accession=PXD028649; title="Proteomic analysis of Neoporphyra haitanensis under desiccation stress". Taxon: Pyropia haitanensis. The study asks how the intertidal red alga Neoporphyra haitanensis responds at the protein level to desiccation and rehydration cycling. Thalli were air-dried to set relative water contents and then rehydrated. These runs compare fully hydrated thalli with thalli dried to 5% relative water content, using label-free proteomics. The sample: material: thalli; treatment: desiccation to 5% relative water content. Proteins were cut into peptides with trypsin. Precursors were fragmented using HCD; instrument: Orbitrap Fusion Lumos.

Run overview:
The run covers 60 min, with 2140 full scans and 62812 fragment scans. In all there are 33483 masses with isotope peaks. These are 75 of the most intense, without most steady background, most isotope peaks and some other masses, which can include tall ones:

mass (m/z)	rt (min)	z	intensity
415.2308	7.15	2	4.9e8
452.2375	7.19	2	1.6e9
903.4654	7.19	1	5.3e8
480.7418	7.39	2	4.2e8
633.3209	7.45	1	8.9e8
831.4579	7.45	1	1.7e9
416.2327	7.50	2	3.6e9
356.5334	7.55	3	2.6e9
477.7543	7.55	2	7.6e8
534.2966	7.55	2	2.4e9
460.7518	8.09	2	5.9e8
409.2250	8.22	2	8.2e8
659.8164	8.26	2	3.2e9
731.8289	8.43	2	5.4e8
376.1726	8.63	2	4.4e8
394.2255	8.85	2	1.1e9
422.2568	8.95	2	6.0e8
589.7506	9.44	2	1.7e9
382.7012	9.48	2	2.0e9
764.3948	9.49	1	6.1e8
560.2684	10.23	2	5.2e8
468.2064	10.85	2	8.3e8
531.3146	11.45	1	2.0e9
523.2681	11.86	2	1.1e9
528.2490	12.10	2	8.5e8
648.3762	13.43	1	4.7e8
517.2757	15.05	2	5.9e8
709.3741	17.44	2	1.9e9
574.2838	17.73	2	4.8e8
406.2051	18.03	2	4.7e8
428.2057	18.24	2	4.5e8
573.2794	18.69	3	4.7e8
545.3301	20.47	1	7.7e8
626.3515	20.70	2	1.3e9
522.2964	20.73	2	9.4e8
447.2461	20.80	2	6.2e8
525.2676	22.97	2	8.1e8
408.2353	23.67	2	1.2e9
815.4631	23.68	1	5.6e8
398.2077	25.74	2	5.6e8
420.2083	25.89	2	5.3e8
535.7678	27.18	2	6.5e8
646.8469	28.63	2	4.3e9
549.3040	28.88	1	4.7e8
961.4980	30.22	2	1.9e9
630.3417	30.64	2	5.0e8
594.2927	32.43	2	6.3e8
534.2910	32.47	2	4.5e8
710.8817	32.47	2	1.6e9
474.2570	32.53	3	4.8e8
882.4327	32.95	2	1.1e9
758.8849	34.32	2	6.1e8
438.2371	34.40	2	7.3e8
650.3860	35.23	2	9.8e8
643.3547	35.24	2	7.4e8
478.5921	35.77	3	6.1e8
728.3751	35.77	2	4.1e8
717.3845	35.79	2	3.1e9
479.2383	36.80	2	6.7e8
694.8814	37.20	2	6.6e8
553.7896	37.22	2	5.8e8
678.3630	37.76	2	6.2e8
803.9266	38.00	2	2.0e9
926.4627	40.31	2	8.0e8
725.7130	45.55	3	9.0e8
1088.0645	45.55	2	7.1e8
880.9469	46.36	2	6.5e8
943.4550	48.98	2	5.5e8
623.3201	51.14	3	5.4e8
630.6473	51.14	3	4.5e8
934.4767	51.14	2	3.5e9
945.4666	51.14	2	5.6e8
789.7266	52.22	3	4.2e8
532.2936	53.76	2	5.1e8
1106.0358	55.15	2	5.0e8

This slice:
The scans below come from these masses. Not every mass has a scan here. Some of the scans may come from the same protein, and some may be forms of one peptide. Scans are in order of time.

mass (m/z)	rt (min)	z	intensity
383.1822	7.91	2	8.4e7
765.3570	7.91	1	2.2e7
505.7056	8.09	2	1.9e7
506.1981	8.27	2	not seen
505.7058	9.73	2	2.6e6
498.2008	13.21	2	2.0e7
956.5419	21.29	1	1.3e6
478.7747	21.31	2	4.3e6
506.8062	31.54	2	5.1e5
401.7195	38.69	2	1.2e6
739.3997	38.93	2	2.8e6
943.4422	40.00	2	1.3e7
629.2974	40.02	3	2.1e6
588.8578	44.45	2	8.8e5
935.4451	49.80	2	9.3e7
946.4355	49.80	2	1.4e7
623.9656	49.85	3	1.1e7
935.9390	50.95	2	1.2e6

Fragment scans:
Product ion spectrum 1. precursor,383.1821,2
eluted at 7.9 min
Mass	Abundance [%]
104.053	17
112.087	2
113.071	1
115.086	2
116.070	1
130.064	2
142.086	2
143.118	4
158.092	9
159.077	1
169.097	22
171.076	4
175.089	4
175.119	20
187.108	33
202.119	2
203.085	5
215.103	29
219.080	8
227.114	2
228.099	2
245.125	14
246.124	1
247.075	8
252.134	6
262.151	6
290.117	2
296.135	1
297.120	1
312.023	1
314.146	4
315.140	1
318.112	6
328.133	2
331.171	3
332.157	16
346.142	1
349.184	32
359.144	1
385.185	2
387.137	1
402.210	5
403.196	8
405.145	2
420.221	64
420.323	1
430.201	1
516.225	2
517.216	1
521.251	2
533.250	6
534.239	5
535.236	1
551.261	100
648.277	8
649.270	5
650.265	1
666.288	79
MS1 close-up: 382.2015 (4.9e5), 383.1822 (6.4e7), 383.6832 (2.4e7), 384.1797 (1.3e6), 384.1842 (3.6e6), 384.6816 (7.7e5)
Putative peptide: VDMASSR (0.99)
Protein: Uncharacterized protein (I4F81_000433, A0ACC3BIP5, Pyropia yezoensis)
Marked peaks:
m/z 104.053: immonium M
m/z 112.087: immonium R-NH3
m/z 158.092: y1-NH3
m/z 159.077: int. AS
m/z 175.089: int. MA-CO
m/z 175.119: y1
m/z 187.108: a2
m/z 203.085: int. MA
m/z 215.103: b2
m/z 219.080: int. DM-CO
m/z 245.125: y2-NH3
m/z 247.075: int. DM
m/z 262.151: y2
m/z 290.117: int. MAS
m/z 318.112: int. DMA
m/z 328.133: b3-H2O
m/z 331.171: y3-H2O
m/z 332.157: y3-NH3
m/z 346.142: b3
m/z 349.184: y3
m/z 402.210: y4-H2O
m/z 403.196: y4-NH3
m/z 405.145: int. DMAS
m/z 420.221: y4
m/z 533.250: y5-H2O
m/z 534.239: y5-NH3
m/z 551.261: y5
m/z 648.277: y6-H2O
m/z 666.288: y6

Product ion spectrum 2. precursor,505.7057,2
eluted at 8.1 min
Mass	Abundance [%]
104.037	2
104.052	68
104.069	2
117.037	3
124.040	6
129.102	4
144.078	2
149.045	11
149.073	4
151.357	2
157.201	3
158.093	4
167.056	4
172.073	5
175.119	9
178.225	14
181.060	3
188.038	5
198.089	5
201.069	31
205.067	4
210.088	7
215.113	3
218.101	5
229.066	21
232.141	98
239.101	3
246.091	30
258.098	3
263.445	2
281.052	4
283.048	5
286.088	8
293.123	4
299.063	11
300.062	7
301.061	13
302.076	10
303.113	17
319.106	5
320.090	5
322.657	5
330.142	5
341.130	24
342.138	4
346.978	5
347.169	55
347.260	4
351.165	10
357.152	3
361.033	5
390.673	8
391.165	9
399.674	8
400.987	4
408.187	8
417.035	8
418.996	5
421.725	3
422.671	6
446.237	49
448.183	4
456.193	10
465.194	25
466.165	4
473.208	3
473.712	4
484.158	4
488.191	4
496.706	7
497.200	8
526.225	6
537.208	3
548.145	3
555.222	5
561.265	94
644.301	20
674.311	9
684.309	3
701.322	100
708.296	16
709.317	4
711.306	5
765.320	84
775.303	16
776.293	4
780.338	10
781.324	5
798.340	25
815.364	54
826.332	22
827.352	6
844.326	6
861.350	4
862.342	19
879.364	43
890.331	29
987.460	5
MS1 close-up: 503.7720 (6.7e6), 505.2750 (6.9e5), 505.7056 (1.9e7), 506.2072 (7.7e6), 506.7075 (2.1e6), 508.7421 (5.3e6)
Putative peptide: MNGM[Oxidation]DVDGR (0.99)
Protein: Uncharacterized protein (I4F81_000433, A0ACC3BIP5, Pyropia yezoensis)
Marked peaks:
m/z 104.052: immonium M
m/z 144.078: int. NG-CO
m/z 158.093: y1-NH3
m/z 172.073: int. NG
m/z 175.119: y1
m/z 205.067: int. GM[Oxidation]
m/z 215.113: y2-NH3
m/z 229.066: b2-NH3
m/z 232.141: y2
m/z 246.091: b2
m/z 286.088: b3-NH3
m/z 303.113: b3
m/z 319.106: int. NGM[Oxidation]
m/z 320.090: int. GM[Oxidation]D
m/z 330.142: y3-NH3
m/z 347.169: y3
m/z 446.237: y4
m/z 496.706: prec-H2O++
m/z 548.145: b5-NH3
m/z 561.265: y5
m/z 644.301: y6-CH4SO
m/z 701.322: y7-CH4SO
m/z 708.296: y6
m/z 765.320: y7
m/z 815.364: y8-CH4SO
m/z 861.350: y8-H2O
m/z 862.342: y8-NH3
m/z 879.364: y8

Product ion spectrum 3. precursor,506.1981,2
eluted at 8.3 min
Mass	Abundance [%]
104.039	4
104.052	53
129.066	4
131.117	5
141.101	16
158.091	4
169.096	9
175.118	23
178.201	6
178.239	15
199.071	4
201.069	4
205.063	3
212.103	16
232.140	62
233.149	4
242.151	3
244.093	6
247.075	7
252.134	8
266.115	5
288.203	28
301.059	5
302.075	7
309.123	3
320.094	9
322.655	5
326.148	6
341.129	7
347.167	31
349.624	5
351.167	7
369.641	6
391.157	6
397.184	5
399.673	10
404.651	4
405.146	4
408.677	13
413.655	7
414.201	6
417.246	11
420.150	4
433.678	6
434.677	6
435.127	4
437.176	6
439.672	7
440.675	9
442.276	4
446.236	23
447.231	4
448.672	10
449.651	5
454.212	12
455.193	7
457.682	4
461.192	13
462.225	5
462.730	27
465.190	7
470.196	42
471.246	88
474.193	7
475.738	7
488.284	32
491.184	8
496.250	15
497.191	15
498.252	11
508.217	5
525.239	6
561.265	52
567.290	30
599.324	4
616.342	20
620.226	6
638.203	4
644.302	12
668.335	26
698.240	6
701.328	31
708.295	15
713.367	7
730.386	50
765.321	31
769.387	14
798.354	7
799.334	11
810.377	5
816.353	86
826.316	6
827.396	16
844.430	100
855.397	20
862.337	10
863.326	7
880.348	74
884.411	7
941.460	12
Compared with scan 2, this peptide measures about 0.98 Da heavier. Shared peaks include scan 2's y1, y2, y3, y4, y5, y6 and y7. Moved by the same mass: that scan's b2 to 247.075, y8 to 880.348.
Putative peptide: MN[Deamidated]GM[Oxidation]DVDGR (0.99)
Protein: Uncharacterized protein (I4F81_000433, A0ACC3BIP5, Pyropia yezoensis)
Marked peaks:
m/z 104.052: immonium M
m/z 158.091: y1-NH3
m/z 175.118: y1
m/z 232.140: y2
m/z 247.075: b2
m/z 320.094: int. N[Deamidated]GM[Oxidation]
m/z 347.167: y3
m/z 408.677: y8-CH4SO++
m/z 440.675: y8++
m/z 446.236: y4
m/z 497.191: prec-H2O++
m/z 561.265: y5
m/z 644.302: y6-CH4SO
m/z 708.295: y6
m/z 765.321: y7
m/z 816.353: y8-CH4SO
m/z 862.337: y8-H2O
m/z 863.326: y8-NH3
m/z 880.348: y8

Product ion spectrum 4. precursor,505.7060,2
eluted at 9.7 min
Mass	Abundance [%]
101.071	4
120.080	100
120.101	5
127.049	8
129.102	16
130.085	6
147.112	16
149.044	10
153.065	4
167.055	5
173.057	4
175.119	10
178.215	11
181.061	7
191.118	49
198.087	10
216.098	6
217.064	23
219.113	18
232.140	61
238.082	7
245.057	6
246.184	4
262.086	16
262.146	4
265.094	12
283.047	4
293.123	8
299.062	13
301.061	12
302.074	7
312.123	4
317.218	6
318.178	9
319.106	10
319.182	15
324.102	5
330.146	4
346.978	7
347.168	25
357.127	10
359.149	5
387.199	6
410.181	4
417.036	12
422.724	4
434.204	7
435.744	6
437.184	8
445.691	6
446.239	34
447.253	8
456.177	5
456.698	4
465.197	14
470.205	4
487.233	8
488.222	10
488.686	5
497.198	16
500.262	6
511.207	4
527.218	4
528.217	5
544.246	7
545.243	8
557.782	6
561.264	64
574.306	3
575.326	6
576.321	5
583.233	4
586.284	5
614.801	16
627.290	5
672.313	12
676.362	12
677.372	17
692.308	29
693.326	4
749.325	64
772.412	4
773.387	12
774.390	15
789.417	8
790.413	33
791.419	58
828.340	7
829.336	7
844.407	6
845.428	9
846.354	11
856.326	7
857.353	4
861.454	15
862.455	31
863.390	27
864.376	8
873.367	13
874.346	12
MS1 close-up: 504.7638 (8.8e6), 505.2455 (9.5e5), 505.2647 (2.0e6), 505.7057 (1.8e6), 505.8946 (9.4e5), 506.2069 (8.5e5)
Same precursor as scan 2, but 2 min later. A modification may sit on another residue here, which would move the fragments between the two sites. Recurring here: scan 2's y1, y2, y3, y4 and y5.
Putative peptide: M[Oxidation]NGMDVDGR (0.99)
Protein: Uncharacterized protein (I4F81_000433, A0ACC3BIP5, Pyropia yezoensis)
Marked peaks:
m/z 175.119: y1
m/z 198.087: b2-CH4SO
m/z 232.140: y2
m/z 245.057: b2-NH3
m/z 262.086: b2
m/z 319.106: b3
m/z 330.146: y3-NH3
m/z 347.168: y3
m/z 446.239: y4
m/z 497.198: prec-NH3++
m/z 561.264: y5
m/z 692.308: y6
m/z 749.325: y7

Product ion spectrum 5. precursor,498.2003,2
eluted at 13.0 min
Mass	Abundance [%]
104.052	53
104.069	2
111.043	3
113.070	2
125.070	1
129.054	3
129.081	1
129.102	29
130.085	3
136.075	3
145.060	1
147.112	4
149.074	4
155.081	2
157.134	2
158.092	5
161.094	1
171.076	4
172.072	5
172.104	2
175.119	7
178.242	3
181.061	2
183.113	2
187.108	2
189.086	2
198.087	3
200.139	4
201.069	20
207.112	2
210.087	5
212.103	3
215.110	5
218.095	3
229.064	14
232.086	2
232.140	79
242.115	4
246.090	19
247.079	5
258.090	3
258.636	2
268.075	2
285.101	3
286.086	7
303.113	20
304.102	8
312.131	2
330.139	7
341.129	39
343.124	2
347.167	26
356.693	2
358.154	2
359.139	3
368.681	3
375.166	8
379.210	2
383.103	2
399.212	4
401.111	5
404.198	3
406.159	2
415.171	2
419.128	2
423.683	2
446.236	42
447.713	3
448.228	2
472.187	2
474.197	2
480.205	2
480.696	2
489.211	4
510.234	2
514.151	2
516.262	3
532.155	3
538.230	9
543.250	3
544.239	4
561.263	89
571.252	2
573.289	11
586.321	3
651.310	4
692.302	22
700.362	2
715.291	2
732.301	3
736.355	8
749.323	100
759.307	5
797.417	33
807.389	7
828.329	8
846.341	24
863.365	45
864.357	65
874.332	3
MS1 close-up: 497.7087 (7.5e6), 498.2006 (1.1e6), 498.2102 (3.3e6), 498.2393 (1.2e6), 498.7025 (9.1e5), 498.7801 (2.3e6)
Relative to scan 3, the neutral mass is about 16.00 Da lighter. Shared peaks include scan 3's y1, y2, y3, y4 and y5. Moved by the same mass: scan 3's y6 to 692.302, y7 to 749.323, y8 to 864.357.
Putative peptide: MN[Deamidated]GMDVDGR (0.85); MNGMDVDGR selected as M+1 (0.15)
Protein: Uncharacterized protein (I4F81_000433, A0ACC3BIP5, Pyropia yezoensis)
Marked peaks for the leading candidate:
m/z 104.052: immonium M
m/z 158.092: y1-NH3
m/z 175.119: y1
m/z 215.110: y2-NH3
m/z 229.064: b2-H2O
m/z 232.140: y2
m/z 286.086: b3-H2O
m/z 330.139: y3-NH3
m/z 347.167: y3
m/z 375.166: y7++
m/z 446.236: y4
m/z 532.155: b5-H2O
m/z 543.250: y5-H2O
m/z 544.239: y5-NH3
m/z 561.263: y5
m/z 692.302: y6
m/z 732.301: y7-NH3
m/z 749.323: y7
m/z 846.341: y8-H2O
m/z 864.357: y8

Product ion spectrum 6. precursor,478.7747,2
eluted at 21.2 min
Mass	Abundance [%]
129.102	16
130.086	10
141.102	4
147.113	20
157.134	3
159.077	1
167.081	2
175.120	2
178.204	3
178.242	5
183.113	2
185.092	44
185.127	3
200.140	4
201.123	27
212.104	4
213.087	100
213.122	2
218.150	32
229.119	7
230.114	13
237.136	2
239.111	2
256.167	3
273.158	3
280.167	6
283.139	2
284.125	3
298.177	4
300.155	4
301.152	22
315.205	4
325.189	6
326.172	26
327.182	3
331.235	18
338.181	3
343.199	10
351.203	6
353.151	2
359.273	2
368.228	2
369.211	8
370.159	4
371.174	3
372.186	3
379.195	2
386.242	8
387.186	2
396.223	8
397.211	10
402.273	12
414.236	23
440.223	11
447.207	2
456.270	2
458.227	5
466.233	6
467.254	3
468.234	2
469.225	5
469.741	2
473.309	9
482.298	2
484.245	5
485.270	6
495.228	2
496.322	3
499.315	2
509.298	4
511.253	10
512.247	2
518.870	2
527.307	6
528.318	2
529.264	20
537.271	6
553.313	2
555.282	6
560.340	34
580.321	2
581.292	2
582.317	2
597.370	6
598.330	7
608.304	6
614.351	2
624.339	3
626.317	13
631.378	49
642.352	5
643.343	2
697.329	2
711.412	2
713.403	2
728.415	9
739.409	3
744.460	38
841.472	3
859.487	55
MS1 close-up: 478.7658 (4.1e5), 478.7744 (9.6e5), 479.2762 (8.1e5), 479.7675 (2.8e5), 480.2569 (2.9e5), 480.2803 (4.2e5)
Putative peptide: PDLASAAIAK (0.99)
Protein: Uncharacterized protein (I4F81_000433, A0ACC3BIP5, Pyropia yezoensis)
Marked peaks:
m/z 129.102: y1-H2O
m/z 130.086: y1-NH3
m/z 147.113: y1
m/z 157.134: int. LA-CO
m/z 159.077: int. AS
m/z 185.092: a2
m/z 185.127: int. LA
m/z 200.140: y2-H2O
m/z 201.123: y2-NH3
m/z 212.104: int. ASA-H2O
m/z 213.087: b2
m/z 218.150: y2
m/z 229.119: int. DL
m/z 230.114: int. ASA
m/z 256.167: int. AAI
m/z 298.177: a3
m/z 300.155: int. DLA
m/z 301.152: int. ASAA
m/z 326.172: b3
m/z 331.235: y3
m/z 343.199: int. LASA
m/z 379.195: b4-H2O
m/z 387.186: int. DLAS
m/z 397.211: b4
m/z 402.273: y4
m/z 466.233: b5-H2O
m/z 473.309: y5
m/z 484.245: b5
m/z 537.271: b6-H2O
m/z 555.282: b6
m/z 560.340: y6
m/z 608.304: b7-H2O
m/z 614.351: y7-NH3
m/z 626.317: b7
m/z 631.378: y7
m/z 739.409: b8
m/z 744.460: y8
m/z 841.472: y9-H2O
m/z 859.487: y9

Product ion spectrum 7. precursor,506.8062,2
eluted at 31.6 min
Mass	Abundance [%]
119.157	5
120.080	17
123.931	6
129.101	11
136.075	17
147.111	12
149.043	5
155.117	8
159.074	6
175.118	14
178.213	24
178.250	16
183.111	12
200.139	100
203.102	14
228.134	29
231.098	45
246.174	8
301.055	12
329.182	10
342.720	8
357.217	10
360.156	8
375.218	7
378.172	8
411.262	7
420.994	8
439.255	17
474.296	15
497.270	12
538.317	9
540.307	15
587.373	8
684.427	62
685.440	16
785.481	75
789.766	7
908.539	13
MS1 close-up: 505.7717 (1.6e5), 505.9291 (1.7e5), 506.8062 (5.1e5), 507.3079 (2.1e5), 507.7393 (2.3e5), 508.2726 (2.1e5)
Putative peptide: NITPLVEVK (0.99)
Protein: Small ribosomal subunit protein uS7c (rps7, M9PS06, Pyropia haitanensis)
Marked peaks:
m/z 129.101: y1-H2O
m/z 147.111: y1
m/z 200.139: a2
m/z 228.134: b2
m/z 329.182: b3
m/z 342.720: y6++
m/z 357.217: y3-H2O
m/z 375.218: y3
m/z 411.262: int. TPLV
m/z 439.255: int. PLVE
m/z 474.296: y4
m/z 587.373: y5
m/z 684.427: y6
m/z 785.481: y7

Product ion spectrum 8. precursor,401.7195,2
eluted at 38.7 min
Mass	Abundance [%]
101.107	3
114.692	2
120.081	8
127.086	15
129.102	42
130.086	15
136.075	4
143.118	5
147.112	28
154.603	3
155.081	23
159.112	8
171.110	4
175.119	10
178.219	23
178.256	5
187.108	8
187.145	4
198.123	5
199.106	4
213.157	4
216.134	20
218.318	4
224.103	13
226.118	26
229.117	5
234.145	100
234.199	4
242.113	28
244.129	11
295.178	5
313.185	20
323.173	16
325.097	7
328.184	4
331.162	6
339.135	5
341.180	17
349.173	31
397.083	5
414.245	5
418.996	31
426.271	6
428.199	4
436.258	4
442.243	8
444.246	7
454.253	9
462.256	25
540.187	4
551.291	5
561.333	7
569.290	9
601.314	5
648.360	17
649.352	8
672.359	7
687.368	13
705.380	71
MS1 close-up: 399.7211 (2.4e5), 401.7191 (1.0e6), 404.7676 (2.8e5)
Putative peptide: PGSVLDSK (0.99)
Protein: Uncharacterized protein (I4F81_000433, A0ACC3BIP5, Pyropia yezoensis)
Marked peaks:
m/z 101.107: immonium K
m/z 127.086: a2
m/z 129.102: y1-H2O
m/z 130.086: y1-NH3
m/z 147.112: y1
m/z 155.081: b2
m/z 159.112: int. SV-CO
m/z 187.108: int. SV
m/z 216.134: y2-H2O
m/z 224.103: b3-H2O
m/z 226.118: int. GSV-H2O
m/z 229.117: int. LD
m/z 234.145: y2
m/z 242.113: b3
m/z 244.129: int. GSV
m/z 313.185: a4
m/z 323.173: b4-H2O
m/z 328.184: int. VLD
m/z 331.162: y3-H2O
m/z 341.180: b4
m/z 349.173: y3
m/z 436.258: b5-H2O
m/z 444.246: y4-H2O
m/z 462.256: y4
m/z 551.291: b6-H2O
m/z 561.333: y5
m/z 569.290: b6
m/z 648.360: y6
m/z 687.368: y7-H2O
m/z 705.380: y7

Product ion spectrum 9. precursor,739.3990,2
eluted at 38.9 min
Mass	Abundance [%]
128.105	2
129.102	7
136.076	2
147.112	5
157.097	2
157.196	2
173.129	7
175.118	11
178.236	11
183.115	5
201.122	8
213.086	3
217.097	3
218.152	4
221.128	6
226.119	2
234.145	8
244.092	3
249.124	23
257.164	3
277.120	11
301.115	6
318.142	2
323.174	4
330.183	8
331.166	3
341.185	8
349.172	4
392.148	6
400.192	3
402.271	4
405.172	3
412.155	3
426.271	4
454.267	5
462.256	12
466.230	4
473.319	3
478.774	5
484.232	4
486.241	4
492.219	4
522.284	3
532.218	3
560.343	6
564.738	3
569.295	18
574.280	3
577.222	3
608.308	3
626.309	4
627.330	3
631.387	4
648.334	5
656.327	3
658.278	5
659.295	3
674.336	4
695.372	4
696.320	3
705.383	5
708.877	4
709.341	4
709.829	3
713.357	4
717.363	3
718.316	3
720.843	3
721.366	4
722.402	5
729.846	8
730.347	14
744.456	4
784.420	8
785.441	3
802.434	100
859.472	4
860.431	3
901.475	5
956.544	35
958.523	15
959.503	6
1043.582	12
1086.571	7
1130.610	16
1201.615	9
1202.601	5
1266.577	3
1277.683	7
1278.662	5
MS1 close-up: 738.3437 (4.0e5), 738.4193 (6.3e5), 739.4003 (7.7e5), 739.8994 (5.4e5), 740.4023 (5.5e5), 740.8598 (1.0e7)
Against scan 6, the neutral mass is about 521.25 Da heavier. Recurring here: scan 6's y1, y2, y4, y6, y7, y8 and y9.
Putative peptide: VTFSSPDLASAAIAK (0.99)
Protein: Uncharacterized protein (I4F81_000433, A0ACC3BIP5, Pyropia yezoensis)
Marked peaks:
m/z 129.102: y1-H2O
m/z 147.112: y1
m/z 173.129: a2
m/z 183.115: b2-H2O
m/z 201.122: b2
m/z 218.152: y2
m/z 330.183: b3-H2O
m/z 402.271: y4
m/z 478.774: y10++
m/z 522.284: y11++
m/z 560.343: y6
m/z 631.387: y7
m/z 744.456: y8
m/z 859.472: y9
m/z 956.544: y10
m/z 1043.582: y11
m/z 1130.610: y12
m/z 1277.683: y13

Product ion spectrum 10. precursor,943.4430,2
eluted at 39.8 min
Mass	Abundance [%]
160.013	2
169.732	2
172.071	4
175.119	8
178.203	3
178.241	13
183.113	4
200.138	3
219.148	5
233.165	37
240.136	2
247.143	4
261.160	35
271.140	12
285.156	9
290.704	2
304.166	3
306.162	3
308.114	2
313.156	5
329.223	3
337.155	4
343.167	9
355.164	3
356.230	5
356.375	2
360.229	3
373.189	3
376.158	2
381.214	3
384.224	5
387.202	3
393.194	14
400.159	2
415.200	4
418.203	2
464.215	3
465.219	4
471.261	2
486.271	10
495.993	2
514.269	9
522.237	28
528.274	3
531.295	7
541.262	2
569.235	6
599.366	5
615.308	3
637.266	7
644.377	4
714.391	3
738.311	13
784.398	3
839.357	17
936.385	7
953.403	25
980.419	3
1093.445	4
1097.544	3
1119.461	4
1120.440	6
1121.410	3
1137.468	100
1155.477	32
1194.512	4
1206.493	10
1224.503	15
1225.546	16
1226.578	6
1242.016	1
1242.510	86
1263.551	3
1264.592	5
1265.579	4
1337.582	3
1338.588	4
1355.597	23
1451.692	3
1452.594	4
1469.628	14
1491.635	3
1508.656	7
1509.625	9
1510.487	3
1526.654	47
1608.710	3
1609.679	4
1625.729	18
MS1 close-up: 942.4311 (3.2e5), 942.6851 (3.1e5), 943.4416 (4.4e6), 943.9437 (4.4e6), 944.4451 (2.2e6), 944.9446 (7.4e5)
Putative peptide: LFVGNLSW[Oxidation]NTTDESMR (0.99)
Protein: Uncharacterized protein (I4F81_000433, A0ACC3BIP5, Pyropia yezoensis)
Marked peaks:
m/z 172.071: int. GN
m/z 175.119: y1
m/z 219.148: int. FV-CO
m/z 233.165: a2
m/z 247.143: int. FV
m/z 261.160: b2
m/z 271.140: int. VGN
m/z 285.156: int. GNL
m/z 304.166: int. FVG
m/z 306.162: y2
m/z 360.229: b3
m/z 384.224: int. VGNL
m/z 393.194: y3
m/z 514.269: b5-NH3
m/z 522.237: y4
m/z 531.295: b5
m/z 569.235: y9-H2O++
m/z 637.266: y5
m/z 644.377: b6
m/z 714.391: b7-NH3
m/z 738.311: y6
m/z 839.357: y7
m/z 936.385: y8-NH3
m/z 953.403: y8
m/z 1137.468: y9-H2O
m/z 1155.477: y9
m/z 1224.503: y10-H2O
m/z 1242.510: y10
m/z 1337.582: y11-H2O
m/z 1338.588: y11-H2O isotope
m/z 1355.597: y11
m/z 1452.594: y12-NH3
m/z 1469.628: y12
m/z 1508.656: y13-H2O
m/z 1509.625: y13-NH3
m/z 1526.654: y13
m/z 1608.710: y14-NH3
m/z 1625.729: y14

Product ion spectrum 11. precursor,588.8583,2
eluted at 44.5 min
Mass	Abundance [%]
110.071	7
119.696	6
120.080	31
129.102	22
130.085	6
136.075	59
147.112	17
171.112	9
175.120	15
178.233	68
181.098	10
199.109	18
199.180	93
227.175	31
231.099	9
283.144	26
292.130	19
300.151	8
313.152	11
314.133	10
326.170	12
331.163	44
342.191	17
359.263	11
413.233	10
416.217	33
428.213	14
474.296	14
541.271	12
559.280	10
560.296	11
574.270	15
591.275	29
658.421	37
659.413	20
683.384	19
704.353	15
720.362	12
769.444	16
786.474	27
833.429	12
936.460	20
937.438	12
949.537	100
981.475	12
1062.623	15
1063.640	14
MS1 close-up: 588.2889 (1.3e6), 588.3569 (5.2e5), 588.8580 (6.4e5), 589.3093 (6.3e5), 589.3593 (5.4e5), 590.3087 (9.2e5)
Putative peptide: IIYQALDIVK selected as M+1 (0.99)
Protein: Small ribosomal subunit protein uS7c (rps7, M9PS06, Pyropia haitanensis)
Marked peaks:
m/z 129.102: y1-H2O
m/z 130.085: y1-NH3
m/z 136.075: immonium Y
m/z 147.112: y1
m/z 199.180: a2
m/z 227.175: b2
m/z 292.130: int. YQ
m/z 359.263: y3
m/z 428.213: int. QALD
m/z 474.296: y4
m/z 658.421: y6
m/z 769.444: y7-NH3
m/z 786.474: y7
m/z 949.537: y8
m/z 1062.623: y9

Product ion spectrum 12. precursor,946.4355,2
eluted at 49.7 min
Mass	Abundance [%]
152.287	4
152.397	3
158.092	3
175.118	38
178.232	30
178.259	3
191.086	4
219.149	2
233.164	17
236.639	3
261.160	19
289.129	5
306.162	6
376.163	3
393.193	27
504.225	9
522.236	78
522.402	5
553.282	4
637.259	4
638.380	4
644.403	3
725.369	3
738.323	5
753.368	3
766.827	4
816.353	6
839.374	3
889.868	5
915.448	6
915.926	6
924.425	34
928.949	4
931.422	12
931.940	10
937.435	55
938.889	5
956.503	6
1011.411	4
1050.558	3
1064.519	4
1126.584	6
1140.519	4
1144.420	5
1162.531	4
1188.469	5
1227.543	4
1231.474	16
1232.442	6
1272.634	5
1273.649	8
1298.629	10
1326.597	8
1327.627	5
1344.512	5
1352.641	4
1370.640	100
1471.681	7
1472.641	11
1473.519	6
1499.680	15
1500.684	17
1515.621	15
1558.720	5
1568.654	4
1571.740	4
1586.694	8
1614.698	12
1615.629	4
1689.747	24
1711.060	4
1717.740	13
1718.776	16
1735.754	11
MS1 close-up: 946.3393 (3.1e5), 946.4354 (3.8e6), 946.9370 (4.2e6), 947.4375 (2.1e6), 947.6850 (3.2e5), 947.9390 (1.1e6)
Putative peptide: unassigned

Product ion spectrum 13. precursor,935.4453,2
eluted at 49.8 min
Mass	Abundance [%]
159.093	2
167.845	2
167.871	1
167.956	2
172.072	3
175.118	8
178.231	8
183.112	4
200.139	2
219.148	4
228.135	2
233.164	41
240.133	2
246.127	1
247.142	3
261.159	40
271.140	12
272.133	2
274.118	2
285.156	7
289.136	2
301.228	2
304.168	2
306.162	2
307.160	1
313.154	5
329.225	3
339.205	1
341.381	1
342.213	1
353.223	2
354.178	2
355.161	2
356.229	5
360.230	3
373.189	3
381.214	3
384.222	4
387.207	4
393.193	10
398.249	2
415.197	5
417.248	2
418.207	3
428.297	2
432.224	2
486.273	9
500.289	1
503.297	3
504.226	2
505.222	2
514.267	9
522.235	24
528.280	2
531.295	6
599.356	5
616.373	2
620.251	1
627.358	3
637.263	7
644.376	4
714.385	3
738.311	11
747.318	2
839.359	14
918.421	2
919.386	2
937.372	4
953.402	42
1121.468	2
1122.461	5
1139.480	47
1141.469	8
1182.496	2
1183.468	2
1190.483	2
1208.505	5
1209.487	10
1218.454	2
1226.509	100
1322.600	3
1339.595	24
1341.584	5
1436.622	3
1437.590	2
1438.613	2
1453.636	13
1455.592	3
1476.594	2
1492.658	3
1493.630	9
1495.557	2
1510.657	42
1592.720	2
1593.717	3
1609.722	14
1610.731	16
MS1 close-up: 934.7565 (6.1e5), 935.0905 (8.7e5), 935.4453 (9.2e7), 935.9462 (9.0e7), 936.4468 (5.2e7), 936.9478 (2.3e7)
Relative to scan 10, this peptide measures about 16.00 Da lighter. Recurring here: scan 10's y1, y2, y3, y4, y5, y6, y7 and y8. Moved by the same mass: scan 10's y9 to 1139.480, y10 to 1226.509, y11 to 1339.595, y12 to 1453.636, y13 to 1510.657.
Putative peptide: LFVGNLSWNTTDESMR (0.99)
Protein: Uncharacterized protein (I4F81_000433, A0ACC3BIP5, Pyropia yezoensis)
Marked peaks:
m/z 159.093: immonium W
m/z 172.072: int. GN
m/z 175.118: y1
m/z 200.139: int. NL-CO
m/z 219.148: int. FV-CO
m/z 228.135: int. NL
m/z 233.164: a2
m/z 247.142: int. FV
m/z 261.159: b2
m/z 271.140: int. VGN
m/z 274.118: int. SW
m/z 285.156: int. GNL
m/z 289.136: y2-NH3
m/z 304.168: int. FVG
m/z 306.162: y2
m/z 342.213: b3-H2O
m/z 360.230: b3
m/z 384.222: int. VGNL
m/z 393.193: y3
m/z 417.248: b4
m/z 418.207: int. FVGN
m/z 503.297: a5
m/z 504.226: y4-H2O
m/z 514.267: b5-NH3
m/z 522.235: y4
m/z 531.295: b5
m/z 627.358: b6-NH3
m/z 637.263: y5
m/z 644.376: b6
m/z 714.385: b7-NH3
m/z 738.311: y6
m/z 747.318: y13-NH3++
m/z 839.359: y7
m/z 953.402: y8
m/z 1121.468: y9-H2O
m/z 1122.461: y9-NH3
m/z 1139.480: y9
m/z 1208.505: y10-H2O
m/z 1209.487: y10-NH3
m/z 1226.509: y10
m/z 1339.595: y11
m/z 1436.622: y12-NH3
m/z 1453.636: y12
m/z 1492.658: y13-H2O
m/z 1493.630: y13-NH3
m/z 1510.657: y13
m/z 1592.720: y14-NH3
m/z 1593.717: y14-NH3 isotope
m/z 1609.722: y14
m/z 1610.731: y14 isotope

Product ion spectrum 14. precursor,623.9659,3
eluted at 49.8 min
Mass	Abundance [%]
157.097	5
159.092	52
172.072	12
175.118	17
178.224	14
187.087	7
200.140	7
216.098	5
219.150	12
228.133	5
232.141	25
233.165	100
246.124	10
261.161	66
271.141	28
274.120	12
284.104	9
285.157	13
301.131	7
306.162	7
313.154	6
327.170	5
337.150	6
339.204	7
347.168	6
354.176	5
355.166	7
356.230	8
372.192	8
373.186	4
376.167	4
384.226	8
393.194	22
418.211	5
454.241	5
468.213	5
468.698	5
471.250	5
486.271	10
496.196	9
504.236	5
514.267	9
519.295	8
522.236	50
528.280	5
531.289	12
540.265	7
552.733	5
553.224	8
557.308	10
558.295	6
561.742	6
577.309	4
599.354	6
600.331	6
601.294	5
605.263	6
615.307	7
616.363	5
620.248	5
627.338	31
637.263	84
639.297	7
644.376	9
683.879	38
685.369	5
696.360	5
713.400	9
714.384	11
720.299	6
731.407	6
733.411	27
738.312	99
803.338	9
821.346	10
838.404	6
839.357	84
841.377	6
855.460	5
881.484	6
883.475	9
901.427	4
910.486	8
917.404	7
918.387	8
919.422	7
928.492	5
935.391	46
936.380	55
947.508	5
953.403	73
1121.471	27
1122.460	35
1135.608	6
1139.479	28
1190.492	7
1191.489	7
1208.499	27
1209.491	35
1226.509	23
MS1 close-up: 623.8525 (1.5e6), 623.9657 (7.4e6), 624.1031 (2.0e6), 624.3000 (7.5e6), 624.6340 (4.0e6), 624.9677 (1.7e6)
The same neutral mass as scan 13, at another charge and at about the same time. The peaks in common include that scan's y3, y4, y5, y6, y7, y8, y9 and y10.
Putative peptide: LFVGNLSWNTTDESMR (0.99)
Protein: Uncharacterized protein (I4F81_000433, A0ACC3BIP5, Pyropia yezoensis)
Marked peaks:
m/z 157.097: int. VG
m/z 159.092: immonium W
m/z 172.072: int. GN
m/z 175.118: y1
m/z 200.140: int. NL-CO
m/z 216.098: int. NT
m/z 228.133: int. NL
m/z 233.165: a2
m/z 246.124: int. SW-CO
m/z 261.161: b2
m/z 271.141: int. VGN
m/z 274.120: int. SW
m/z 285.157: int. GNL
m/z 301.131: int. WN
m/z 306.162: y2
m/z 376.167: y3-NH3
m/z 384.226: int. VGNL
m/z 393.194: y3
m/z 418.211: int. FVGN
m/z 468.698: y8-NH3++
m/z 514.267: b5-NH3
m/z 522.236: y4
m/z 531.289: b5
m/z 637.263: y5
m/z 644.376: b6
m/z 713.400: b7-H2O
m/z 714.384: b7-NH3
m/z 720.299: y6-H2O
m/z 731.407: b7
m/z 738.312: y6
m/z 821.346: y7-H2O
m/z 839.357: y7
m/z 935.391: y8-H2O
m/z 936.380: y8-NH3
m/z 953.403: y8
m/z 1121.471: y9-H2O
m/z 1122.460: y9-NH3
m/z 1139.479: y9
m/z 1208.499: y10-H2O
m/z 1209.491: y10-NH3
m/z 1226.509: y10

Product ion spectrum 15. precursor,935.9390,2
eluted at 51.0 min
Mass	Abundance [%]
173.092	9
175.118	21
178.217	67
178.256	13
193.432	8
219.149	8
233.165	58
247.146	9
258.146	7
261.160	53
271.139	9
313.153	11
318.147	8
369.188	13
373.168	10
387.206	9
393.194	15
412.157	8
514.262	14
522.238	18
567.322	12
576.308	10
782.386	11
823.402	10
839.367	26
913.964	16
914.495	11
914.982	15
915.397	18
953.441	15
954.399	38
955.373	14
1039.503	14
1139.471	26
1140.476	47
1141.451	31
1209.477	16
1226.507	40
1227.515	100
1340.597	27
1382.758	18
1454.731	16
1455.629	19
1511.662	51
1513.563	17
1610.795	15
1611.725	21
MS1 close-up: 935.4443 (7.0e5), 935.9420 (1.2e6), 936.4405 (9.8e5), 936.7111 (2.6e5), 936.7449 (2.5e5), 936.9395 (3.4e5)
Compared with scan 13, this peptide measures about 0.99 Da heavier. Shared peaks include that scan's b2, y1, y3, y4 and y7. Shifted by that mass: that scan's y8 to 954.399, y9 to 1140.476, y10 to 1227.515, y11 to 1340.597, y13 to 1511.662.
Putative peptide: LFVGNLSWN[Deamidated]TTDESMR (0.99)
Protein: Uncharacterized protein (I4F81_000433, A0ACC3BIP5, Pyropia yezoensis)
Marked peaks:
m/z 175.118: y1
m/z 233.165: a2
m/z 247.146: int. FV
m/z 261.160: b2
m/z 387.206: int. LSW
m/z 393.194: y3
m/z 514.262: b5-NH3
m/z 522.238: y4
m/z 839.367: y7
m/z 954.399: y8
m/z 1140.476: y9
m/z 1209.477: y10-H2O
m/z 1227.515: y10
m/z 1340.597: y11
m/z 1511.662: y13

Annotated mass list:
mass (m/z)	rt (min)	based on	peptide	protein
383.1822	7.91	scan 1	VDMASSR	Uncharacterized protein (A0ACC3BIP5)
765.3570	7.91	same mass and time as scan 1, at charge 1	VDMASSR	Uncharacterized protein (A0ACC3BIP5)
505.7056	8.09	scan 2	MNGM[Oxidation]DVDGR	Uncharacterized protein (A0ACC3BIP5)
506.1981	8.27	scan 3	MN[Deamidated]GM[Oxidation]DVDGR	Uncharacterized protein (A0ACC3BIP5)
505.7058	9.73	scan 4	M[Oxidation]NGMDVDGR	Uncharacterized protein (A0ACC3BIP5)
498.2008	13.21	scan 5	MN[Deamidated]GMDVDGR	Uncharacterized protein (A0ACC3BIP5)
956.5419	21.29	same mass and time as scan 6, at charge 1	PDLASAAIAK	Uncharacterized protein (A0ACC3BIP5)
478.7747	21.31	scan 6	PDLASAAIAK	Uncharacterized protein (A0ACC3BIP5)
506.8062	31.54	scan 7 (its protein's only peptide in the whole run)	NITPLVEVK	rps7 (rests on one peptide)
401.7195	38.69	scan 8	PGSVLDSK	Uncharacterized protein (A0ACC3BIP5)
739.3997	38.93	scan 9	VTFSSPDLASAAIAK	Uncharacterized protein (A0ACC3BIP5)
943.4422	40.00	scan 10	LFVGNLSW[Oxidation]NTTDESMR	Uncharacterized protein (A0ACC3BIP5)
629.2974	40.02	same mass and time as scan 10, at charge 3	LFVGNLSW[Oxidation]NTTDESMR	Uncharacterized protein (A0ACC3BIP5)
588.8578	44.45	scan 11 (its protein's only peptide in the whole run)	IIYQALDIVK selected as M+1	rps7 (rests on one peptide)
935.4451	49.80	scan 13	LFVGNLSWNTTDESMR	Uncharacterized protein (A0ACC3BIP5)
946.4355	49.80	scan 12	no label	-
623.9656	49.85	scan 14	LFVGNLSWNTTDESMR	Uncharacterized protein (A0ACC3BIP5)
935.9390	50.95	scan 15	LFVGNLSWN[Deamidated]TTDESMR	Uncharacterized protein (A0ACC3BIP5)

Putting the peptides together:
- Scans 1, 2, 3, 4, 5, 6, 8, 9, 10, 13, 14 and 15: 6 peptides of Uncharacterized protein (I4F81_000433, A0ACC3BIP5, Pyropia yezoensis). These scans cover residues 56-71, 81-88, 104-127 and 131-137 of its 139 residues.
- Scans 7 and 11: 2 peptides of Small ribosomal subunit protein uS7c (rps7, M9PS06, Pyropia haitanensis). These scans cover residues 42-51 and 68-76 of its 156 residues.